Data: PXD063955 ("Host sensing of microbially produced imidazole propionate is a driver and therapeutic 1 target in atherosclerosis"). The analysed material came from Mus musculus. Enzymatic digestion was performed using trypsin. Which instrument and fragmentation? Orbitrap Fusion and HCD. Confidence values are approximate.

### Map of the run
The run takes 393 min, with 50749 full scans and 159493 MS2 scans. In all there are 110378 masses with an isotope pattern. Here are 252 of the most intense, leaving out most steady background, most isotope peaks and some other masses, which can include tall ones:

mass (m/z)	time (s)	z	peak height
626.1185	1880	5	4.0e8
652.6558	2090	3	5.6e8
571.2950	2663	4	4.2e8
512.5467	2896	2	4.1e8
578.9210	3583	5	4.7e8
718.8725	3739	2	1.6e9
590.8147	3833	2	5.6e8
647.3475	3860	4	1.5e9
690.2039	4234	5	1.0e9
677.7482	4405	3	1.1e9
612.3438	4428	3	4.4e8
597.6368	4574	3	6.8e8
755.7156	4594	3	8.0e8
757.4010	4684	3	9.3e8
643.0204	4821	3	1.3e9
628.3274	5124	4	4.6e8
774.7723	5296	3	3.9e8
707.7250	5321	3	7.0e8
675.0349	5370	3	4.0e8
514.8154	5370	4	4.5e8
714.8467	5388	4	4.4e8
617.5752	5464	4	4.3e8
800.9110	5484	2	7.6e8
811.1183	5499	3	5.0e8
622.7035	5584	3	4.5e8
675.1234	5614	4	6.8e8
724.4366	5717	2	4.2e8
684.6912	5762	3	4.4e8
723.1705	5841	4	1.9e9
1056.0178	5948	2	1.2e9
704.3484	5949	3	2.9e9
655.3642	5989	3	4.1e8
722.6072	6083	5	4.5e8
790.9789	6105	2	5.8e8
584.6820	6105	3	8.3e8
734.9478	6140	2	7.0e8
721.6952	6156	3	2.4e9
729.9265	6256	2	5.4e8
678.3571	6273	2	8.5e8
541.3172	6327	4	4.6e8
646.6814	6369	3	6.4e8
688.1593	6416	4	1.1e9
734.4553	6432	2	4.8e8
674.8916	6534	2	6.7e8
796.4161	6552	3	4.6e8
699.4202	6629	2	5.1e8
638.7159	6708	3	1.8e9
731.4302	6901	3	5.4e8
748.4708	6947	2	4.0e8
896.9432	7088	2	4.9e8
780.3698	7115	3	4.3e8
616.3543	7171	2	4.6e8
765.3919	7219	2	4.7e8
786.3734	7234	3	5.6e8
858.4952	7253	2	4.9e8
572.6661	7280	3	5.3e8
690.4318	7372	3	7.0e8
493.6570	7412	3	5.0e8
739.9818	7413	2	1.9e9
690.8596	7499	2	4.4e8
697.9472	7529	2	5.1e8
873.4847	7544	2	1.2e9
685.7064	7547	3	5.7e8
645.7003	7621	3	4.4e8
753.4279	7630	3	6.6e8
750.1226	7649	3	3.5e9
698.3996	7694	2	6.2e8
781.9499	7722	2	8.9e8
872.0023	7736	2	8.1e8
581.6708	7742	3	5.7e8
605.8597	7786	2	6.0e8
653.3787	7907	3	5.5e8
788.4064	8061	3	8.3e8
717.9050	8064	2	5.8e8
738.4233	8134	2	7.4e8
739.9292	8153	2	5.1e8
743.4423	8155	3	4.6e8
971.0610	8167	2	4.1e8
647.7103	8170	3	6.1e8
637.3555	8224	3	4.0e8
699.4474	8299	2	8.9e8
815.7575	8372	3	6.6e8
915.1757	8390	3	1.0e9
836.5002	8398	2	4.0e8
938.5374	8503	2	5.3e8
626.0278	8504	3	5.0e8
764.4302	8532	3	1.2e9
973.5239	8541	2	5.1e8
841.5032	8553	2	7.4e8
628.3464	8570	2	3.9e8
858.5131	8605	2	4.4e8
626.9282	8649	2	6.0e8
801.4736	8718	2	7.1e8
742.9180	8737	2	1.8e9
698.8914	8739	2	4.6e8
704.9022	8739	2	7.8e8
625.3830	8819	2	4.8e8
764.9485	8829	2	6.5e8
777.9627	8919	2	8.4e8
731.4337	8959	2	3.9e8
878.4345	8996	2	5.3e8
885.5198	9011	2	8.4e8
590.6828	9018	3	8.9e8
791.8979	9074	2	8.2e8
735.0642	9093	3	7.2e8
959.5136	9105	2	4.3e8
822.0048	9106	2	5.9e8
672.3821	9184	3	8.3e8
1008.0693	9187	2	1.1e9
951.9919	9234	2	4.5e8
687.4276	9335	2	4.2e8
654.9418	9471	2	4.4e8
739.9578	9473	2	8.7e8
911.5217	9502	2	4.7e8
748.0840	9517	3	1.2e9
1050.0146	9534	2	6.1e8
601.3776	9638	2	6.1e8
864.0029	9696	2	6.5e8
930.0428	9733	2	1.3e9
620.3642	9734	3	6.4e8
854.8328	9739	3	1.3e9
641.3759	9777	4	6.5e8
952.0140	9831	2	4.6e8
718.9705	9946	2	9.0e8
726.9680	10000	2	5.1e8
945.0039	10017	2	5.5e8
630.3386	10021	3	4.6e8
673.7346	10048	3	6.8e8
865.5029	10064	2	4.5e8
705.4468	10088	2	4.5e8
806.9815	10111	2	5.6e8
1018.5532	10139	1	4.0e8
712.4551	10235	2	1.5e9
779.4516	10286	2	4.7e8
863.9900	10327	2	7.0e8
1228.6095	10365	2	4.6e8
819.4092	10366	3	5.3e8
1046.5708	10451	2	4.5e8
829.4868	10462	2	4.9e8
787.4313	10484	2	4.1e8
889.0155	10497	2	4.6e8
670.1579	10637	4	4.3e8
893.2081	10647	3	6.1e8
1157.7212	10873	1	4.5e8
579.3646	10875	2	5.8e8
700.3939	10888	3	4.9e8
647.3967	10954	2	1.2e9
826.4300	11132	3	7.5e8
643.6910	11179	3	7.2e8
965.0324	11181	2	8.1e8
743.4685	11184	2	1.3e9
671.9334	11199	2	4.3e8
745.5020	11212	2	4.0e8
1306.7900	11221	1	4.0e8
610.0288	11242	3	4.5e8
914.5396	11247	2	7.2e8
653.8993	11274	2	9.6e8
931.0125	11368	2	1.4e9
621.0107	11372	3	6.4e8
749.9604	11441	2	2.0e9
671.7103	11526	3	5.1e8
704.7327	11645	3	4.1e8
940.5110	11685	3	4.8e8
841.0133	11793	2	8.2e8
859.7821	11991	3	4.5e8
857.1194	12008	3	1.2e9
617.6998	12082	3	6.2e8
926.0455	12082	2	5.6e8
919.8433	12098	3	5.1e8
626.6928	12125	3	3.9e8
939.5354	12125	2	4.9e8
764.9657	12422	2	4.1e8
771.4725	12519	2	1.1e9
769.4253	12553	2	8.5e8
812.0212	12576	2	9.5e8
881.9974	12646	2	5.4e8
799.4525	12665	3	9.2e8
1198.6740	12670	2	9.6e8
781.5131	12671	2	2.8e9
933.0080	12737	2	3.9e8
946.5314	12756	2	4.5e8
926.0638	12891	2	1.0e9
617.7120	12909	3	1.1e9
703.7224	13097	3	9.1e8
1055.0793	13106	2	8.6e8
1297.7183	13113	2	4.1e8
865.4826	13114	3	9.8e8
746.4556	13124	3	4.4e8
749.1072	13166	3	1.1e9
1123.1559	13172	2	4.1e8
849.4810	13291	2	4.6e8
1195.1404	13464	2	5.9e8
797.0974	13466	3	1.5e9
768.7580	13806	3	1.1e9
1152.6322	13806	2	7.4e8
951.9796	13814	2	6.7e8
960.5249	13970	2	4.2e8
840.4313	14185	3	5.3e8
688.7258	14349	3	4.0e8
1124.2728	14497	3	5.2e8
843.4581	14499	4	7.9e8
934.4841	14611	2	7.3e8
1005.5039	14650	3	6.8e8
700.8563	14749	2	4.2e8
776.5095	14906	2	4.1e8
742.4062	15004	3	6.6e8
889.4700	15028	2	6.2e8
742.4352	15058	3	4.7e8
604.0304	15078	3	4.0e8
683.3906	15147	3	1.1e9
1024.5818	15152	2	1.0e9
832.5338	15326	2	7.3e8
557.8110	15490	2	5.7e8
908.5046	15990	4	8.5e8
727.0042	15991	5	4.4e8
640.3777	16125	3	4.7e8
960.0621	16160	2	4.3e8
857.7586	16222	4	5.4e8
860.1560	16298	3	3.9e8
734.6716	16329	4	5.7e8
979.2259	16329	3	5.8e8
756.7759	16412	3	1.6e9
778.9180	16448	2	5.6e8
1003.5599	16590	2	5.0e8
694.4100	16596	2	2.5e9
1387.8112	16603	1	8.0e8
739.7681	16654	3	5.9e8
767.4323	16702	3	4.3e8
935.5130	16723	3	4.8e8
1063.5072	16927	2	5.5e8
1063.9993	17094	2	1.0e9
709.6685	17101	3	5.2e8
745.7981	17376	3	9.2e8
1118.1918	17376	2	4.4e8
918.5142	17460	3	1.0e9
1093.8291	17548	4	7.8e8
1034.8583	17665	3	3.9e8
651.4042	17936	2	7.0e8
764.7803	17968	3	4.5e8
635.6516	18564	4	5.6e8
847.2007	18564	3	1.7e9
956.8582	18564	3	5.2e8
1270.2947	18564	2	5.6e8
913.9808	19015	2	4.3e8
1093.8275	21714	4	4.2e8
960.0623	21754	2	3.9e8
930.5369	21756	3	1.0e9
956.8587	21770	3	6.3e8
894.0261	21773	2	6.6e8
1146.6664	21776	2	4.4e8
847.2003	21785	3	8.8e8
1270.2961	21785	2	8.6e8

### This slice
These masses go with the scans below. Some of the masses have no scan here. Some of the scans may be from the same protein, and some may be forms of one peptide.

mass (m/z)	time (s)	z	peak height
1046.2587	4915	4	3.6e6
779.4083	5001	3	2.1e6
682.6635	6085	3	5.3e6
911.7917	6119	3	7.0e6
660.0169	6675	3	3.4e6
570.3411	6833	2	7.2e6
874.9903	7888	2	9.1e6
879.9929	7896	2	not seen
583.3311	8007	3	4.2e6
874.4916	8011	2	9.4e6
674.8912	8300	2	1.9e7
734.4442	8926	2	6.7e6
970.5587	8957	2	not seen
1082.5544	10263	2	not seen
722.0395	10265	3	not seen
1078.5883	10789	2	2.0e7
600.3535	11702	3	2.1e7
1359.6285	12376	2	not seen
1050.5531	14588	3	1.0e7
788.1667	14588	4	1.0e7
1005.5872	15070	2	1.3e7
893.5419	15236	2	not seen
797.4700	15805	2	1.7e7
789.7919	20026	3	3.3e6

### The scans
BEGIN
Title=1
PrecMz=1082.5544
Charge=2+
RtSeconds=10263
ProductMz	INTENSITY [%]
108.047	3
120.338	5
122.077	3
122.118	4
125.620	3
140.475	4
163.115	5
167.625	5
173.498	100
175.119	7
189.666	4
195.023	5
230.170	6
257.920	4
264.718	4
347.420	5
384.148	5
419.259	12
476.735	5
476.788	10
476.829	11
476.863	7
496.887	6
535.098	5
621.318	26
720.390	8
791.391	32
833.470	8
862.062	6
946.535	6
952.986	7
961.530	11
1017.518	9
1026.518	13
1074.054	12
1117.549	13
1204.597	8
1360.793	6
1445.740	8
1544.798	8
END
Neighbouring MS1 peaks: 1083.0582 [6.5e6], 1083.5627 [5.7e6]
Sequences that fit:
1. (+304.21)-NSDVLQSPLDSTARDEL (0.90)
Source protein: Procollagen galactosyltransferase 1 (Colgalt1, Q8K297)
Peak identities:
| m/z | ion |
|---|---|
| 419.26 | b1 |
| 621.32 | b3 |
| 720.39 | b4 |
| 791.39 | y7 |
| 833.47 | b5 |
| 961.53 | b6 |
| 1074.05 | precursor-NH3(2+) |

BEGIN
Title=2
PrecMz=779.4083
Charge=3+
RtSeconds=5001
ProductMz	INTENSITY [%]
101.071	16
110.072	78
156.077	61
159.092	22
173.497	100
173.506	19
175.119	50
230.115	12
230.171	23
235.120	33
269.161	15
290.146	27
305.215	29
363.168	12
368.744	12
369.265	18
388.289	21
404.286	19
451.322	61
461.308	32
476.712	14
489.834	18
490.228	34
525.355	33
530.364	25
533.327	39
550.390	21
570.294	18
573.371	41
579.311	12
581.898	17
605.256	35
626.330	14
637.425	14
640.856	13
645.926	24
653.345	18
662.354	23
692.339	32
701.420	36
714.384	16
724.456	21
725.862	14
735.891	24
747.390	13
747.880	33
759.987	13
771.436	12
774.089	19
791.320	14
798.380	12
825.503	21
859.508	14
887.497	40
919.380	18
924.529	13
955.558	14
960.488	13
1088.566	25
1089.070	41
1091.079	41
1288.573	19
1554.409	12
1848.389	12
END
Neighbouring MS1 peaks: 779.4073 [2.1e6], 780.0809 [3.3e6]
Sequences that fit:
1. (+304.21)-VEPAWHDQDETSSVK(+304.21) (0.99)
Source protein: La-related protein 1 (Larp1, Q6ZQ58)
Peak identities:
| m/z | ion |
|---|---|
| 101.07 | Q immonium |
| 110.07 | H immonium |
| 159.09 | W immonium |
| 305.22 | intact tag |
| 404.29 | b1 |
| 451.32 | y1 |
| 533.33 | b2 |
| 550.39 | y2 |
| 570.29 | b7(2+) |
| 637.43 | y3 |
| 701.42 | b4 |
| 724.46 | y4 |
| 825.50 | y5 |
| 859.51 | a5 |
| 887.50 | b5 |
Apparently also in the isolation window: (+304.21)-K(+304.21)IQALQQQADDAEDR (3+, m/z 779.76): y1 175.12, y2 290.15, y4 490.23, y5 605.26, y7 791.32, y8 919.38

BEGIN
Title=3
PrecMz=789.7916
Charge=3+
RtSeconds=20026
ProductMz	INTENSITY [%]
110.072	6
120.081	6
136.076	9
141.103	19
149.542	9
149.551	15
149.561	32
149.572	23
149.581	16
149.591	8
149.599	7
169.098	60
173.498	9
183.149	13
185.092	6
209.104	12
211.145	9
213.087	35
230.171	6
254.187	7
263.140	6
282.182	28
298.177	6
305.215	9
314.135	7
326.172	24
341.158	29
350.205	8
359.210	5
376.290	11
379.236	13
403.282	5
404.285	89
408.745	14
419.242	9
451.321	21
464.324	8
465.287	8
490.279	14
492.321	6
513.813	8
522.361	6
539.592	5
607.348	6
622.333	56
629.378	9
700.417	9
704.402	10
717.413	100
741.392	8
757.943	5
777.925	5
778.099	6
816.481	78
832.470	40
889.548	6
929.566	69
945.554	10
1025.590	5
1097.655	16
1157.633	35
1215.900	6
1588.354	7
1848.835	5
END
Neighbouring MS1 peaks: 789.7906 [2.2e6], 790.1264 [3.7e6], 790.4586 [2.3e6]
Sequences that fit:
1. (+304.21)-VPTDVLPALPDIPLPAIHAN (0.99)
Source protein: Elongin-A (Eloa, Q8CB77)
Peak identities:
| m/z | ion |
|---|---|
| 110.07 | H immonium |
| 141.10 | internal PA-CO |
| 169.10 | internal PA |
| 183.15 | internal LP-CO |
| 185.09 | internal PD-CO |
| 209.10 | internal HA |
| 211.15 | internal LP |
| 213.09 | internal PD |
| 263.14 | y5(2+) |
| 282.18 | internal LPA |
| 305.22 | intact tag |
| 314.14 | internal PTD |
| 326.17 | internal LPD |
| 341.16 | y3 |
| 376.29 | a1 |
| 379.24 | internal PALP |
| 404.29 | b1 |
| 419.24 | internal PAIH |
| 490.28 | internal PAIHA |
| 492.32 | internal PLPAI |
| 607.35 | internal PALPDI |
| 622.33 | y6 |
| 629.38 | internal PLPAIH |
| 717.41 | b4 |
| 816.48 | b5 |
| 832.47 | y8 |
| 929.57 | b6 |
| 945.55 | y9 |
| 1097.66 | b8 |
| 1157.63 | y11 |

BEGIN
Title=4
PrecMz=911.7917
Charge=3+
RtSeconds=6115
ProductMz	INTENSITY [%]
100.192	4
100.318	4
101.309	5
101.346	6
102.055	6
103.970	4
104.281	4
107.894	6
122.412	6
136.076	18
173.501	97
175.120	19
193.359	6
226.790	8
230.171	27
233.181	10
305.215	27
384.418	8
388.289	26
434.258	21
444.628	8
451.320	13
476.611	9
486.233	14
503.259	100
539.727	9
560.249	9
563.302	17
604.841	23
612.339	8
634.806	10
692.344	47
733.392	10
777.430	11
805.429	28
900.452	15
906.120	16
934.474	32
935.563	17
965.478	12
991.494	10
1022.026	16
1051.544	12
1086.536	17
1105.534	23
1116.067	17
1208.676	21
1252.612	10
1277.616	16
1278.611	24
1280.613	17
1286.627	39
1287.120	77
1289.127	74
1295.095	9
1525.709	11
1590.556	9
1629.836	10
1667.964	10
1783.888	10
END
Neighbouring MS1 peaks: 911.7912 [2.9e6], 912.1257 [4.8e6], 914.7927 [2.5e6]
Sequences that fit:
1. (+304.21)-EEELEGNYQESWK(+304.21)PSGSR (0.99)
Source protein: Elongin-A (Eloa, Q8CB77)
Peak identities:
| m/z | ion |
|---|---|
| 102.06 | E immonium |
| 136.08 | Y immonium |
| 175.12 | y1 |
| 305.22 | intact tag |
| 434.26 | b1 |
| 486.23 | y5-NH3 |
| 503.26 | y5 |
| 563.30 | b2 |
| 604.84 | y8(2+) |
| 692.34 | b3 |
| 733.39 | y10(2+) |
| 777.43 | a4 |
| 805.43 | b4 |
| 900.45 | y13(2+) |
| 906.12 | precursor-NH3(3+) |
| 934.47 | b5 |
| 935.56 | y6 |
| 991.49 | b6 |
| 1105.53 | b7 |
| 1116.07 | b13(2+) |
| 1208.68 | y8 |
| 1525.71 | b10 |

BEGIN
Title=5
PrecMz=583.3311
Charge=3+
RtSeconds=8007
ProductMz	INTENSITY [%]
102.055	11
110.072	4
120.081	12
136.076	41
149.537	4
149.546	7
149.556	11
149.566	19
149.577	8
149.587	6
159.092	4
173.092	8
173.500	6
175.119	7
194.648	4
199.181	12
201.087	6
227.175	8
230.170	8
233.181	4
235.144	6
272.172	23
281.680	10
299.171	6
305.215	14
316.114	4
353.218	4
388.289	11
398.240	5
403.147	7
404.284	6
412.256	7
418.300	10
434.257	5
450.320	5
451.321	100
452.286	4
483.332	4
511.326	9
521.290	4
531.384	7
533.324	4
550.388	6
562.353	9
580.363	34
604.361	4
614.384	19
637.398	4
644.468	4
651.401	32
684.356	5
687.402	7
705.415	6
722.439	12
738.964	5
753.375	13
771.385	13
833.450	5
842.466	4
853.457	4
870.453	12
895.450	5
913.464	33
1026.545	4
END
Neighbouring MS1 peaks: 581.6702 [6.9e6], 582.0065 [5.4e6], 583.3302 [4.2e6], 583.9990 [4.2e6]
Sequences that fit:
1. LLGQVSAEDLAAEK(+304.21) (0.99)
Source protein: Biliverdin reductase A (Blvra, Q9CY64)
Peak identities:
| m/z | ion |
|---|---|
| 102.06 | E immonium |
| 173.09 | internal AE-CO |
| 199.18 | a2 |
| 201.09 | internal AE |
| 227.18 | b2 |
| 281.68 | y2-H2O(2+) |
| 299.17 | internal LGQ |
| 305.22 | intact tag |
| 316.11 | internal AED |
| 398.24 | internal LGQV |
| 403.15 | internal SAED |
| 412.26 | b4 |
| 451.32 | y1 |
| 483.33 | a5 |
| 511.33 | b5 |
| 562.35 | y2-H2O |
| 580.36 | y2 |
| 651.40 | y3 |
| 705.42 | y4-NH3 |
| 722.44 | y4 |
| 895.45 | b9-H2O |
| 913.46 | b9 |
| 1026.55 | b10 |

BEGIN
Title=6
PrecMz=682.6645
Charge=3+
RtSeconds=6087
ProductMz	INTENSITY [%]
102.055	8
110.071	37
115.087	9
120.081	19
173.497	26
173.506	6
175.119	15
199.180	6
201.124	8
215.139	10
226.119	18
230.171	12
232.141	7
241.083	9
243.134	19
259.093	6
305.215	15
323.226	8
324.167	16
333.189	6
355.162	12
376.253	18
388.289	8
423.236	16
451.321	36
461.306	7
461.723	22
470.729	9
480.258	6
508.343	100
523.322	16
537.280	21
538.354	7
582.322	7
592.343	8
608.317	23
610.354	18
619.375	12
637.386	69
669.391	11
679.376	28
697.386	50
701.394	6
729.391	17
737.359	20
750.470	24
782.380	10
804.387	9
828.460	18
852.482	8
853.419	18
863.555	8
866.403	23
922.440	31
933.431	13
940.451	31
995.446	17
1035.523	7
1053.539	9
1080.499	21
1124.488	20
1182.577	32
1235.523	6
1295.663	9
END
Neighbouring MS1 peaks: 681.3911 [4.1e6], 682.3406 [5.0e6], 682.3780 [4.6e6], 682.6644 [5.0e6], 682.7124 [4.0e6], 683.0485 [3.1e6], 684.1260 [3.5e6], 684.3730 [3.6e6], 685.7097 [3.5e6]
Sequences that fit:
1. (+304.21)-AFSSPQEEEEAGFTGR (0.99)
Source protein: Elongin-A (Eloa, Q8CB77)
Peak identities:
| m/z | ion |
|---|---|
| 102.06 | E immonium |
| 120.08 | F immonium |
| 175.12 | y1 |
| 232.14 | y2 |
| 305.22 | intact tag |
| 333.19 | y3 |
| 355.16 | internal PQE |
| 376.25 | b1 |
| 480.26 | y4 |
| 523.32 | b2 |
| 537.28 | y5 |
| 592.34 | b3-H2O |
| 608.32 | y6 |
| 610.35 | b3 |
| 669.39 | a4 |
| 679.38 | b4-H2O |
| 697.39 | b4 |
| 737.36 | y7 |
| 866.40 | y8 |
| 995.45 | y9 |
| 1124.49 | y10 |
| 1235.52 | y11-NH3 |
Apparently also in the isolation window: (+304.21)-GYGFVHFETQEAAER (3+, m/z 682.34): b3 582.32, b4 729.39, y7 804.39, b5 828.46, y8 933.43, y9 1080.50

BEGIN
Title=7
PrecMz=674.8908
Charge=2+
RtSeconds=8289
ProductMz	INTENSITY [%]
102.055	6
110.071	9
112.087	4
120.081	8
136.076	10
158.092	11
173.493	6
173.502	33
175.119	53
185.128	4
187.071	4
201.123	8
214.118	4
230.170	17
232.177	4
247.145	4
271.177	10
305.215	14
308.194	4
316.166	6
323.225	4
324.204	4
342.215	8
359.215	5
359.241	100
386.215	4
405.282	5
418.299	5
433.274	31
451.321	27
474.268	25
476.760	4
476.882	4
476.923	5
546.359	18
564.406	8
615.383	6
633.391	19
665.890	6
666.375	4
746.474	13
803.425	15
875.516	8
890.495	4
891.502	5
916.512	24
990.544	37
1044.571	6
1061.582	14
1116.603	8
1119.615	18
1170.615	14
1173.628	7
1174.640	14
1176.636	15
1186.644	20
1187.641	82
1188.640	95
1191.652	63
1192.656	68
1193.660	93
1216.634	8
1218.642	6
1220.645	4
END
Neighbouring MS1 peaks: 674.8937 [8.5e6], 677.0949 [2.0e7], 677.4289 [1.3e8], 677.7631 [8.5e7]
Sequences that fit:
1. (+304.21)-QISLEDALR (0.99)
Source protein: Biliverdin reductase A (Blvra, Q9CY64)
Peak identities:
| m/z | ion |
|---|---|
| 102.06 | E immonium |
| 112.09 | R-NH3 immonium |
| 158.09 | y1-NH3 |
| 175.12 | y1 |
| 271.18 | y2-NH3 |
| 305.22 | intact tag |
| 342.22 | y3-NH3 |
| 359.24 | y3 |
| 405.28 | a1 |
| 433.27 | b1 |
| 474.27 | y4 |
| 546.36 | b2 |
| 615.38 | b3-H2O |
| 633.39 | b3 |
| 665.89 | precursor-H2O(2+) |
| 666.38 | precursor-NH3(2+) |
| 746.47 | b4 |
| 803.43 | y7 |
| 875.52 | b5 |
| 916.51 | y8 |
| 990.54 | b6 |
| 1061.58 | b7 |

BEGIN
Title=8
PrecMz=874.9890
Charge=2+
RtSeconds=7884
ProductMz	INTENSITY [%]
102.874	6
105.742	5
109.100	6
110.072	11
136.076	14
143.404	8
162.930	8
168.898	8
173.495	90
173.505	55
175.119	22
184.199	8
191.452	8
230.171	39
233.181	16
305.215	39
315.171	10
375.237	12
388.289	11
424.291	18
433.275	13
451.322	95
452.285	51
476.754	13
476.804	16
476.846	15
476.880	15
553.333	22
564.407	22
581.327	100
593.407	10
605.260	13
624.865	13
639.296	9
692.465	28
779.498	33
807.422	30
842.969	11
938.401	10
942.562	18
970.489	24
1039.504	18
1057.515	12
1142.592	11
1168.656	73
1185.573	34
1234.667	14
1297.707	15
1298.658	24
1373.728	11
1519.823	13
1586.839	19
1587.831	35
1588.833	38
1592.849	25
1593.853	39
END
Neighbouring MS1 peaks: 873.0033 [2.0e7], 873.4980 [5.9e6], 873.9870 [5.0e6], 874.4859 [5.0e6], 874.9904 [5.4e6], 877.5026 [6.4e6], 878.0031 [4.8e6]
Sequences that fit:
1. (+304.21)-FEPEYSQIK(+304.21) (0.99)
Source protein: La-related protein 1 (Larp1, Q6ZQ58)
Peak identities:
| m/z | ion |
|---|---|
| 136.08 | Y immonium |
| 305.22 | intact tag |
| 424.29 | a1 |
| 451.32 | y1 |
| 452.29 | b1 |
| 553.33 | a2 |
| 564.41 | y2 |
| 581.33 | b2 |
| 605.26 | internal PEYSQ |
| 692.47 | y3 |
| 779.50 | y4 |
| 807.42 | b4 |
| 942.56 | y5 |
| 970.49 | b5 |
| 1039.50 | b6-H2O |
| 1057.52 | b6 |
| 1168.66 | y7 |
| 1185.57 | b7 |
| 1297.71 | y8 |
| 1298.66 | b8 |

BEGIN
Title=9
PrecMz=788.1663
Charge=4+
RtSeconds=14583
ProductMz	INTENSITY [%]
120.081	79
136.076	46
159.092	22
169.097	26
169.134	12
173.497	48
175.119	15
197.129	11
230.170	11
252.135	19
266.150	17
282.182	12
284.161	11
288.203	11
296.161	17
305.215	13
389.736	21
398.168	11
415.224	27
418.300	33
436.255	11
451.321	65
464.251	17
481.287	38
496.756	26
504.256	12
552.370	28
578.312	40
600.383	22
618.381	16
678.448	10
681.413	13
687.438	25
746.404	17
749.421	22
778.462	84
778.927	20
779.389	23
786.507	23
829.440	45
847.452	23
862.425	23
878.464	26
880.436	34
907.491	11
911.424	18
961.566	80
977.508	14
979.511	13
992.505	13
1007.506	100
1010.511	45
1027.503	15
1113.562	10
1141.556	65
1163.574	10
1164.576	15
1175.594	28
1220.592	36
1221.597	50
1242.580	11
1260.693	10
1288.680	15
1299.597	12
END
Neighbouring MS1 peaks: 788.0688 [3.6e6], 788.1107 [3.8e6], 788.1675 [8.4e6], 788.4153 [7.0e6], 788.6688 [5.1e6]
Sequences that fit:
1. (+304.21)-GSEPATYMPVSVAPPTPAWQPETK(+304.21) (0.90)
Source protein: La-related protein 1 (Larp1, Q6ZQ58)
Peak identities:
| m/z | ion |
|---|---|
| 136.08 | Y immonium |
| 159.09 | W immonium |
| 266.15 | internal APP |
| 284.16 | internal PVS |
| 296.16 | internal PPT |
| 305.22 | intact tag |
| 389.74 | y4(2+) |
| 451.32 | y1 |
| 464.25 | internal PPTPA |
| 552.37 | y2 |
| 578.31 | b3 |
| 681.41 | y3 |
| 746.40 | b5 |
| 778.46 | y4 |
| 829.44 | b6-H2O |
| 847.45 | b6 |
| 992.51 | b7-H2O |
| 1010.51 | b7 |
| 1113.56 | a8 |
| 1141.56 | b8 |
| 1220.59 | b9-H2O |
| 1221.60 | b9-H2O M+1 |
| 1260.69 | y8 |
Apparently also in the isolation window: (+304.21)-STNGDTFLGGEDFDQALLR (3+, m/z 787.39): y1 175.12, y2 288.20, y5 600.38, b5 779.39, b6 880.44, y8 977.51, b7 1027.50, y10 1163.57

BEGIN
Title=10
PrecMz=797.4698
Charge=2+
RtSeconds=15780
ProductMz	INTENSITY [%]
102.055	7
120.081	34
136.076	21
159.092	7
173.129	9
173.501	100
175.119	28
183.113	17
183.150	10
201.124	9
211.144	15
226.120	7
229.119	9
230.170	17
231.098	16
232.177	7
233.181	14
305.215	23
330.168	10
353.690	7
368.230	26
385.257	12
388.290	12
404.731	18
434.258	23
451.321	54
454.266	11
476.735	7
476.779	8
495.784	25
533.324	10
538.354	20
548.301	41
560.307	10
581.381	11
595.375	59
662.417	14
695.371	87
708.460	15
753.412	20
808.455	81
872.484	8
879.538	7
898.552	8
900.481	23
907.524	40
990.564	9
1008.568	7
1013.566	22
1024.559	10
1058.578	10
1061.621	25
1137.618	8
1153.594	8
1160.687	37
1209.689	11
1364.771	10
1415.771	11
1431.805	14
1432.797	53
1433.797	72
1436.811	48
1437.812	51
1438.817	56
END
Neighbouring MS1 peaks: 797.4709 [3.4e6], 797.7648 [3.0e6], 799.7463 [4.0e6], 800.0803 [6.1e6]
Sequences that fit:
1. (+304.21)-EVYGFLPVPLR (0.99)
Source protein: Procollagen galactosyltransferase 1 (Colgalt1, Q8K297)
Peak identities:
| m/z | ion |
|---|---|
| 102.06 | E immonium |
| 120.08 | F immonium |
| 136.08 | Y immonium |
| 175.12 | y1 |
| 305.22 | intact tag |
| 368.23 | y3-NH3 |
| 385.26 | y3 |
| 434.26 | b1 |
| 533.32 | b2 |
| 581.38 | y5 |
| 753.41 | b4 |
| 872.48 | a5 |
| 898.55 | y8 |
| 900.48 | b5 |
| 1013.57 | b6 |
| 1061.62 | y9 |
| 1160.69 | y10 |
| 1209.69 | b8 |

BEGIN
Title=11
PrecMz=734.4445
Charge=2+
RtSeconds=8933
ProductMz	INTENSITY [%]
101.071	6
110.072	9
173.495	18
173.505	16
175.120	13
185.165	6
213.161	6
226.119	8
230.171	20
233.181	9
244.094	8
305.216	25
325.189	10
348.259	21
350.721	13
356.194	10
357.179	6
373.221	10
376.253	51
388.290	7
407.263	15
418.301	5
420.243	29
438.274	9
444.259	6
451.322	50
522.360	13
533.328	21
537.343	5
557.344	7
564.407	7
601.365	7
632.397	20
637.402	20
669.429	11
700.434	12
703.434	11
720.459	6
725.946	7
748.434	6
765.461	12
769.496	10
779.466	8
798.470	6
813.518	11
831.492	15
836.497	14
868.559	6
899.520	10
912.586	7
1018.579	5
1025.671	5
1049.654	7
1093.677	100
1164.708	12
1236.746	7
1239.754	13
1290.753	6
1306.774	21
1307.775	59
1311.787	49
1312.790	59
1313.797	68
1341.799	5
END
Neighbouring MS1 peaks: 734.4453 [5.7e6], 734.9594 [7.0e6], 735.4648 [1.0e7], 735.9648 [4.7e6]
Sequences that fit:
1. (+304.21)-DLVAQWK(+304.21) (0.99)
Source protein: Elongin-A (Eloa, Q8CB77)
Peak identities:
| m/z | ion |
|---|---|
| 101.07 | Q immonium |
| 305.22 | intact tag |
| 420.24 | b1 |
| 451.32 | y1 |
| 533.33 | b2 |
| 632.40 | b3 |
| 637.40 | y2 |
| 703.43 | b4 |
| 748.43 | y3-NH3 |
| 765.46 | y3 |
| 831.49 | b5 |
| 836.50 | y4 |
Apparently also in the isolation window: (+304.21)-APQVLVLAPTR (2+, m/z 734.96): y1 175.12, y3 373.22, y4 444.26, y5 557.34, b3 601.37, b4 700.43, y7 769.50, b5 813.52, b6 912.59, b7 1025.67, y10 1093.68

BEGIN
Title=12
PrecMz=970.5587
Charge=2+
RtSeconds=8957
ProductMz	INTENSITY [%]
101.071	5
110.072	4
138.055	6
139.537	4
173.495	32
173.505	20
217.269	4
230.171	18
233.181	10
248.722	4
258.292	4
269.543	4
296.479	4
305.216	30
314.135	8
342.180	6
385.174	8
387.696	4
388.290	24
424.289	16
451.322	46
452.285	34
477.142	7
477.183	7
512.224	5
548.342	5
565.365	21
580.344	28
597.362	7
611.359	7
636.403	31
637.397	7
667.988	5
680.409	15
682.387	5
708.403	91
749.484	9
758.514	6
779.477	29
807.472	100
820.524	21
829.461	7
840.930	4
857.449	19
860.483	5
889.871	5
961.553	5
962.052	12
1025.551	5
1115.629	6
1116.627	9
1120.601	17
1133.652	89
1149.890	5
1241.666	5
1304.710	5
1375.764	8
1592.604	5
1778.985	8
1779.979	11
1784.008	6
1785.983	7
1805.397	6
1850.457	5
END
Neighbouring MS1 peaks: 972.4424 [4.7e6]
Sequences that fit:
1. (+304.21)-FQQVPTDALANK(+304.21) (0.99)
Source protein: La-related protein 1 (Larp1, Q6ZQ58)
Peak identities:
| m/z | ion |
|---|---|
| 101.07 | Q immonium |
| 305.22 | intact tag |
| 314.14 | internal PTD |
| 385.17 | internal PTDA |
| 424.29 | a1 |
| 451.32 | y1 |
| 452.29 | b1 |
| 548.34 | y2-NH3 |
| 565.37 | y2 |
| 580.34 | b2 |
| 636.40 | y3 |
| 680.41 | a3 |
| 708.40 | b3 |
| 749.48 | y4 |
| 779.48 | a4 |
| 807.47 | b4 |
| 820.52 | y5 |
| 961.55 | precursor-H2O(2+) |
| 962.05 | precursor-NH3(2+) |
| 1116.63 | y8-NH3 |
| 1120.60 | b7 |
| 1133.65 | y8 |
| 1375.76 | b10 |

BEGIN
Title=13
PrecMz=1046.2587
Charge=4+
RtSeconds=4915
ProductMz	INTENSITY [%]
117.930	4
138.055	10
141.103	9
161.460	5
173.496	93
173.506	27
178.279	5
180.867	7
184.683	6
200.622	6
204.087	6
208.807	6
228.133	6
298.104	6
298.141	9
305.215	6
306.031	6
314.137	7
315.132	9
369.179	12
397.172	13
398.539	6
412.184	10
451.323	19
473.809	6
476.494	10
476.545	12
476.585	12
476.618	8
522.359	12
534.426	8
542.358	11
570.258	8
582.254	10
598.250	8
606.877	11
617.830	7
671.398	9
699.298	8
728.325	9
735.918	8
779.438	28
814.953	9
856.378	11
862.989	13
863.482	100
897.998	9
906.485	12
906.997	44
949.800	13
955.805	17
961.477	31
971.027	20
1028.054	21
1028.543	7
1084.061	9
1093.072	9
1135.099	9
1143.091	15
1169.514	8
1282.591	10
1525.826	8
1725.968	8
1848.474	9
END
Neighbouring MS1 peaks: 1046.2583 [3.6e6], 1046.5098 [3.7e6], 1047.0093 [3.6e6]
Sequences that fit:
1. QADVADQQTTELPAENGETENQSPASEEEK(+304.21)EAK(+304.21) (0.99)
Source protein: Non-histone chromosomal protein HMG-14 (Hmgn1, P18608)
Peak identities:
| m/z | ion |
|---|---|
| 298.10 | b3-NH3 |
| 298.14 | internal PAE |
| 305.22 | intact tag |
| 315.13 | b3 |
| 397.17 | b4-NH3 |
| 412.18 | internal PAEN |
| 451.32 | y1 |
| 522.36 | y2 |
| 542.36 | y4(2+) |
| 582.25 | b6-H2O |
| 598.25 | internal PAENGE |
| 606.88 | y5(2+) |
| 671.40 | y6(2+) |
| 728.33 | b7 |
| 735.92 | y7(2+) |
| 779.44 | y8(2+) |
| 814.95 | y9(2+) |
| 856.38 | b8 |
| 863.48 | y10(2+) |
| 898.00 | y11-H2O(2+) |
| 907.00 | y11(2+) |
| 961.48 | y21(3+) |
| 971.03 | y12(2+) |
| 1028.05 | y13(2+) |
| 1084.06 | y14-NH3(2+) |
| 1143.09 | y15(2+) |
| 1169.51 | b11-H2O |
| 1282.59 | b12-H2O |
| 1725.97 | y10 |

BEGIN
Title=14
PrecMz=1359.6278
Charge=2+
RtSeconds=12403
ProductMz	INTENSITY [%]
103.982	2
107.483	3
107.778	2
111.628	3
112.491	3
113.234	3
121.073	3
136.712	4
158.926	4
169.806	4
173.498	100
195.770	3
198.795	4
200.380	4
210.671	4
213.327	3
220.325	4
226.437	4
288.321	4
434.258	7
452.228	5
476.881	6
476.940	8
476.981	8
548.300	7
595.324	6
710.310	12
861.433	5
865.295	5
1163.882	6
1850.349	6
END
Sequences that fit: no reliable match

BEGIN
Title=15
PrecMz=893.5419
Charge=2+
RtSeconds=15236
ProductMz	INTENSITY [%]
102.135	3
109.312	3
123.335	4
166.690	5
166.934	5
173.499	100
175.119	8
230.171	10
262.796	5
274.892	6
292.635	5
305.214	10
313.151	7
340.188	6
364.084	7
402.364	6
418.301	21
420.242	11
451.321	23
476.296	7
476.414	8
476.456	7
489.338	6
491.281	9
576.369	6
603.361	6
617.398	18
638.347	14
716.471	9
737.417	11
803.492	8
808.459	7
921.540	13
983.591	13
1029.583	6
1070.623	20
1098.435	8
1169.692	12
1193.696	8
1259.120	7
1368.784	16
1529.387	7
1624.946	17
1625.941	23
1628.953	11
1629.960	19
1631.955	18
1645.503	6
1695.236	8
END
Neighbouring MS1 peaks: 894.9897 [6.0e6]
Sequences that fit:
1. (+304.21)-LAQVSPELVLASVR (0.99)
Source protein: Exportin-T (Xpot, Q9CRT8)
Peak identities:
| m/z | ion |
|---|---|
| 175.12 | y1 |
| 305.21 | intact tag |
| 340.19 | internal PEL |
| 418.30 | b1 |
| 489.34 | b2 |
| 617.40 | b3 |
| 716.47 | b4 |
| 803.49 | b5 |
| 983.59 | y9 |
| 1029.58 | b7 |
| 1070.62 | y10 |
| 1169.69 | y11 |
| 1368.78 | y13 |
Apparently also in the isolation window: (+304.21)-DAFVAIVQSVK(+304.21) (2+, m/z 893.04): y1 451.32, b2 491.28, b3 638.35, b4 737.42, b5 808.46, b6 921.54

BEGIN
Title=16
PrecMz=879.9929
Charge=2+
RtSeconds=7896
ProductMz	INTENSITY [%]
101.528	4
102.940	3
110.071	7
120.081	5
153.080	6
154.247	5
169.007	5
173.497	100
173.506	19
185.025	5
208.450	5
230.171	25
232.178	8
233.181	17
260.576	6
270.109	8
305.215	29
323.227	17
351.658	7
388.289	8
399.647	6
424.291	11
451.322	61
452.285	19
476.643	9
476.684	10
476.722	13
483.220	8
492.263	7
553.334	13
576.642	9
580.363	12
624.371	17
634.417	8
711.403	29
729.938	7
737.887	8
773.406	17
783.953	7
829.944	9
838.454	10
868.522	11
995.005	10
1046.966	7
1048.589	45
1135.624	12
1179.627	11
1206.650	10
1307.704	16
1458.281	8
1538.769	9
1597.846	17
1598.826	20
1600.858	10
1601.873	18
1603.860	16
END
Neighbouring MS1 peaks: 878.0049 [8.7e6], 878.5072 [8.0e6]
Sequences that fit:
1. (+304.21)-FTASPLEEEK(+304.21) (0.99)
Source protein: Biliverdin reductase A (Blvra, Q9CY64)
Peak identities:
| m/z | ion |
|---|---|
| 120.08 | F immonium |
| 305.22 | intact tag |
| 424.29 | a1 |
| 451.32 | y1 |
| 452.29 | b1 |
| 553.33 | b2 |
| 580.36 | y2 |
| 624.37 | b3 |
| 711.40 | b4 |
| 838.45 | y4 |
| 1048.59 | y6 |
| 1135.62 | y7 |
| 1179.63 | b8 |
| 1206.65 | y8 |
| 1307.70 | y9 |

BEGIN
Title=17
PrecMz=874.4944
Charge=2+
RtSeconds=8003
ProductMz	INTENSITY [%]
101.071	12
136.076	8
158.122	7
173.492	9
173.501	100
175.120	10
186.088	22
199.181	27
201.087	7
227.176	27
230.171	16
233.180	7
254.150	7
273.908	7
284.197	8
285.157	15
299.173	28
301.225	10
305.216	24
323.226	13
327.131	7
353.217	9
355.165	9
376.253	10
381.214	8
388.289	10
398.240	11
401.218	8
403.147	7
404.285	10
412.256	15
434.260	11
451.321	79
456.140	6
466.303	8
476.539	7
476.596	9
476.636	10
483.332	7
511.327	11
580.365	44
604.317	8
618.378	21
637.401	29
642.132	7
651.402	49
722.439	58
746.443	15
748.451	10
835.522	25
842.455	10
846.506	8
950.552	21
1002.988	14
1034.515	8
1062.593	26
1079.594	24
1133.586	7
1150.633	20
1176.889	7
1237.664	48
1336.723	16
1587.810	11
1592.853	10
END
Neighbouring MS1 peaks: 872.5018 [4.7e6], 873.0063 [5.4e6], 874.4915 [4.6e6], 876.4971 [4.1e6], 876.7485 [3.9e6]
Same neutral mass as scan 5, at another charge and at about the same time. Shared peaks include scan 5's b2, b4, b5, y1, y2, y3 and y4.
Sequences that fit:
1. LLGQVSAEDLAAEK(+304.21) (0.99)
Source protein: Biliverdin reductase A (Blvra, Q9CY64)
Peak identities:
| m/z | ion |
|---|---|
| 101.07 | Q immonium |
| 186.09 | internal GQ |
| 199.18 | a2 |
| 201.09 | internal AE |
| 227.18 | b2 |
| 284.20 | b3 |
| 285.16 | internal GQV |
| 299.17 | internal LGQ |
| 305.22 | intact tag |
| 398.24 | internal LGQV |
| 403.15 | internal SAED |
| 412.26 | b4 |
| 451.32 | y1 |
| 483.33 | a5 |
| 511.33 | b5 |
| 580.37 | y2 |
| 651.40 | y3 |
| 722.44 | y4 |
| 835.52 | y5 |
| 950.55 | y6 |
| 1079.59 | y7 |
| 1150.63 | y8 |
| 1237.66 | y9 |
| 1336.72 | y10 |

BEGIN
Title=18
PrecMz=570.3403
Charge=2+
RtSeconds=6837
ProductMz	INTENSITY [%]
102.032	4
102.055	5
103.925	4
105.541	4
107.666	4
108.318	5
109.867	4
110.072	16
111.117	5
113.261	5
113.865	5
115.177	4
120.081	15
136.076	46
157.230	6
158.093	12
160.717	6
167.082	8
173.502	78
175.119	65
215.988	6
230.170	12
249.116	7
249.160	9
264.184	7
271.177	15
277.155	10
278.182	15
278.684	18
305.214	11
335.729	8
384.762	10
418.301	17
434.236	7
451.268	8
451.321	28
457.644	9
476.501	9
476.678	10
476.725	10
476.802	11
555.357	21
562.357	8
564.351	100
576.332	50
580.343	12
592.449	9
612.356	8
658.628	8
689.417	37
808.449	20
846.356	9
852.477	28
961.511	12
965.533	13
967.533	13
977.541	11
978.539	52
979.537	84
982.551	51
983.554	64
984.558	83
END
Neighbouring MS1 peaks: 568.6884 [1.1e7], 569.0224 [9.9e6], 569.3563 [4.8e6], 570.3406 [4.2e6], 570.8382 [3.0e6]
Sequences that fit:
1. (+304.21)-GVDLYLR (0.45)
Source protein: Exportin-T (Xpot, Q9CRT8), if the peptide is right
Peak identities:
| m/z | ion |
|---|---|
| 136.08 | Y immonium |
| 158.09 | y1-NH3 |
| 175.12 | y1 |
| 271.18 | y2-NH3 |
| 305.21 | intact tag |
| 434.24 | y3-NH3 |
| 451.27 | y3 |
| 564.35 | y4 |
| 576.33 | b3 |
| 689.42 | b4 |
| 852.48 | b5 |

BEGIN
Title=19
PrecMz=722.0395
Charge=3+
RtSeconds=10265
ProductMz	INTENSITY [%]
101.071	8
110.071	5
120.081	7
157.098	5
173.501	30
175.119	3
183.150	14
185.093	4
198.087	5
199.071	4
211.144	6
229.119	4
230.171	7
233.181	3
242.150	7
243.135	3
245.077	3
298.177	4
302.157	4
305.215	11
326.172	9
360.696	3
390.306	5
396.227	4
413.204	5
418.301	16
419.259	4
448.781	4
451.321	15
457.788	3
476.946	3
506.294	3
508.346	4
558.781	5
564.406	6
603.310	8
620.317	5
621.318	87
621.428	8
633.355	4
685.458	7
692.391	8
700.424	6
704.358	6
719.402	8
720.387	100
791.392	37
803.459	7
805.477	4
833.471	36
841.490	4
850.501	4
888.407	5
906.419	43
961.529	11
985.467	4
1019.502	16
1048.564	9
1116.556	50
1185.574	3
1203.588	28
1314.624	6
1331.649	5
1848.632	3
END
Same neutral mass as scan 1, in a different charge state and at about the same time. The peaks in common include scan 1's b1, b3, b4, b5, b6 and y7.
Sequences that fit:
1. (+304.21)-NSDVLQSPLDSTARDEL (0.99)
Source protein: Procollagen galactosyltransferase 1 (Colgalt1, Q8K297)
Peak identities:
| m/z | ion |
|---|---|
| 101.07 | Q immonium |
| 157.10 | internal SP-CO |
| 183.15 | internal PL-CO |
| 185.09 | internal SP |
| 211.14 | internal PL |
| 229.12 | internal LD |
| 242.15 | internal LQ |
| 243.14 | y2-H2O |
| 245.08 | internal DE |
| 298.18 | internal SPL |
| 302.16 | y5(2+) |
| 305.22 | intact tag |
| 326.17 | internal PLD |
| 413.20 | internal SPLD |
| 419.26 | b1 |
| 506.29 | b2 |
| 558.78 | y10(2+) |
| 603.31 | y5 |
| 621.32 | b3 |
| 692.39 | a4 |
| 704.36 | y6 |
| 720.39 | b4 |
| 791.39 | y7 |
| 805.48 | a5 |
| 833.47 | b5 |
| 888.41 | y8-H2O |
| 906.42 | y8 |
| 961.53 | b6 |
| 1019.50 | y9 |
| 1048.56 | b7 |
| 1116.56 | y10 |
| 1185.57 | y11-H2O |
| 1203.59 | y11 |
| 1314.62 | y12-NH3 |
| 1331.65 | y12 |

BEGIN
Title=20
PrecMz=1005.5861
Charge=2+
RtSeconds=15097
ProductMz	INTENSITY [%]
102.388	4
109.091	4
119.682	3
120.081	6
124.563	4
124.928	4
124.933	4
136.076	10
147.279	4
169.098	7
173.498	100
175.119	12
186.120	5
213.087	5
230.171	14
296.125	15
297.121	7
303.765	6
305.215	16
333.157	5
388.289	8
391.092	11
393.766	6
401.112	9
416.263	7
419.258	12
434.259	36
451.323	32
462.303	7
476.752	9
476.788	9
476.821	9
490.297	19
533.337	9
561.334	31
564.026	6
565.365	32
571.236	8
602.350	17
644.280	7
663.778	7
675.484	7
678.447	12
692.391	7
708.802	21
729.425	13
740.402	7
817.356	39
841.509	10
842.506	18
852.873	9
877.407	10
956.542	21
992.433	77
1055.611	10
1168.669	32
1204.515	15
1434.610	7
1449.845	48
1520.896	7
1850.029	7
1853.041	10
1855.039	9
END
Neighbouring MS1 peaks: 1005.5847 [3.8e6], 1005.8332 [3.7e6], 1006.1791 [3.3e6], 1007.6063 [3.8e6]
Sequences that fit:
1. (+304.21)-NAAPALPATLGALEQLR (0.90)
Source protein: Procollagen galactosyltransferase 1 (Colgalt1, Q8K297)
Peak identities:
| m/z | ion |
|---|---|
| 175.12 | y1 |
| 305.22 | intact tag |
| 416.26 | y3 |
| 419.26 | b1 |
| 462.30 | a2 |
| 490.30 | b2 |
| 533.34 | a3 |
| 561.33 | b3 |
| 729.43 | b5 |
| 842.51 | b6 |
| 1168.67 | y11 |
| 1449.85 | y14 |
| 1520.90 | y15 |
Apparently also in the isolation window: (+304.21)-EPAC(+57.02)DDPDTEQAALAAVDYINK(+304.21) (3+, m/z 1005.50): y1 451.32, y2 565.37, b3 602.35, y3 678.45, y4 841.51, b5 877.41, y5 956.54, b6 992.43, y6 1055.61, b8 1204.52, b10 1434.61

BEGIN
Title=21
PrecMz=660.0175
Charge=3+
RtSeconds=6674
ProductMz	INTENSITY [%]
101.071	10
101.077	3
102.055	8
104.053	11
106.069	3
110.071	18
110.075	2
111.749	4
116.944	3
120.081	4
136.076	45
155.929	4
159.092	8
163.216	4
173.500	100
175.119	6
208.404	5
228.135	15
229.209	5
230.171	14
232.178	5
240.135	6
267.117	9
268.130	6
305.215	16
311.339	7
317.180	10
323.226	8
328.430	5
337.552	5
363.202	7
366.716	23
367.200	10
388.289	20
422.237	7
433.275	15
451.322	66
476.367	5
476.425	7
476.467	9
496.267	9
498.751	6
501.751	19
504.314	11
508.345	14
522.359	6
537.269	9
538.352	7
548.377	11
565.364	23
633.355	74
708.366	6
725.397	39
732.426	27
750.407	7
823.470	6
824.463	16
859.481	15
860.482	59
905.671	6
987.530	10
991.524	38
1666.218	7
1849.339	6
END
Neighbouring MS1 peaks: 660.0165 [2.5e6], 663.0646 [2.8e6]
Sequences that fit:
1. (+304.21)-QAEVQMYVC(+57.02)NK(+304.21) (0.99)
Source protein: Procollagen galactosyltransferase 1 (Colgalt1, Q8K297)
Peak identities:
| m/z | ion |
|---|---|
| 101.07 | Q immonium |
| 102.06 | E immonium |
| 104.05 | M immonium |
| 136.08 | Y immonium |
| 228.14 | internal VQ |
| 305.22 | intact tag |
| 363.20 | y3(2+) |
| 433.28 | b1 |
| 451.32 | y1 |
| 504.31 | b2 |
| 565.36 | y2 |
| 633.36 | b3 |
| 708.37 | y3-NH3 |
| 725.40 | y3 |
| 732.43 | b4 |
| 824.46 | y4 |
| 860.48 | b5 |
| 987.53 | y5 |
| 991.52 | b6 |

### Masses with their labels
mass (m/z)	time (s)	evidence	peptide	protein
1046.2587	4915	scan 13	QADVADQQTTELPAENGETENQSPASEEEK(+304.21)EAK(+304.21)	Hmgn1
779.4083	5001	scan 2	(+304.21)-VEPAWHDQDETSSVK(+304.21)	Larp1
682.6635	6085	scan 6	(+304.21)-AFSSPQEEEEAGFTGR	Eloa
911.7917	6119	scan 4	(+304.21)-EEELEGNYQESWK(+304.21)PSGSR	Eloa
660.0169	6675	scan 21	(+304.21)-QAEVQMYVC(+57.02)NK(+304.21)	Colgalt1
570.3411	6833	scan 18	(+304.21)-GVDLYLR (only a guess)	Xpot, if the peptide is right
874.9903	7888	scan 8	(+304.21)-FEPEYSQIK(+304.21)	Larp1
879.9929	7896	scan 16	(+304.21)-FTASPLEEEK(+304.21)	Blvra
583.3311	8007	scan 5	LLGQVSAEDLAAEK(+304.21)	Blvra
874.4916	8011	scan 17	LLGQVSAEDLAAEK(+304.21)	Blvra
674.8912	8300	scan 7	(+304.21)-QISLEDALR	Blvra
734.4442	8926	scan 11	(+304.21)-DLVAQWK(+304.21)	Eloa
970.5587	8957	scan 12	(+304.21)-FQQVPTDALANK(+304.21)	Larp1
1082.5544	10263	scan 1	(+304.21)-NSDVLQSPLDSTARDEL	Colgalt1
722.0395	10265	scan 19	(+304.21)-NSDVLQSPLDSTARDEL	Colgalt1
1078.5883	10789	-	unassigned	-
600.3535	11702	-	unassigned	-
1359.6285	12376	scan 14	unassigned	-
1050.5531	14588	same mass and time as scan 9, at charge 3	(+304.21)-GSEPATYMPVSVAPPTPAWQPETK(+304.21)	Larp1
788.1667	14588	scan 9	(+304.21)-GSEPATYMPVSVAPPTPAWQPETK(+304.21)	Larp1
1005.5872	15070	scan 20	(+304.21)-NAAPALPATLGALEQLR	Colgalt1
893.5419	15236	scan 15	(+304.21)-LAQVSPELVLASVR	Xpot
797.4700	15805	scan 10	(+304.21)-EVYGFLPVPLR	Colgalt1
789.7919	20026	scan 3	(+304.21)-VPTDVLPALPDIPLPAIHAN	Eloa

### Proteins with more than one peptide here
- Scans 1, 10, 19, 20 and 21: 4 peptides of Procollagen galactosyltransferase 1 (Colgalt1, Q8K297). These scans cover residues 57-73, 270-291 and 601-617 of its 617 residues.
- Scans 2, 8, 9 and 12: 4 peptides of La-related protein 1 (Larp1, Q6ZQ58). These scans cover residues 263-301, 672-680 and 719-730 of its 1072 residues.
- Scans 3, 4, 6 and 11: 4 peptides of Elongin-A (Eloa, Q8CB77). These scans cover residues 67-73, 105-122, 474-493 and 512-527 of its 773 residues.
- Scans 5, 7, 16 and 17: 3 peptides of Biliverdin reductase A (Blvra, Q9CY64). These scans cover residues 55-63, 151-160 and 261-274 of its 295 residues.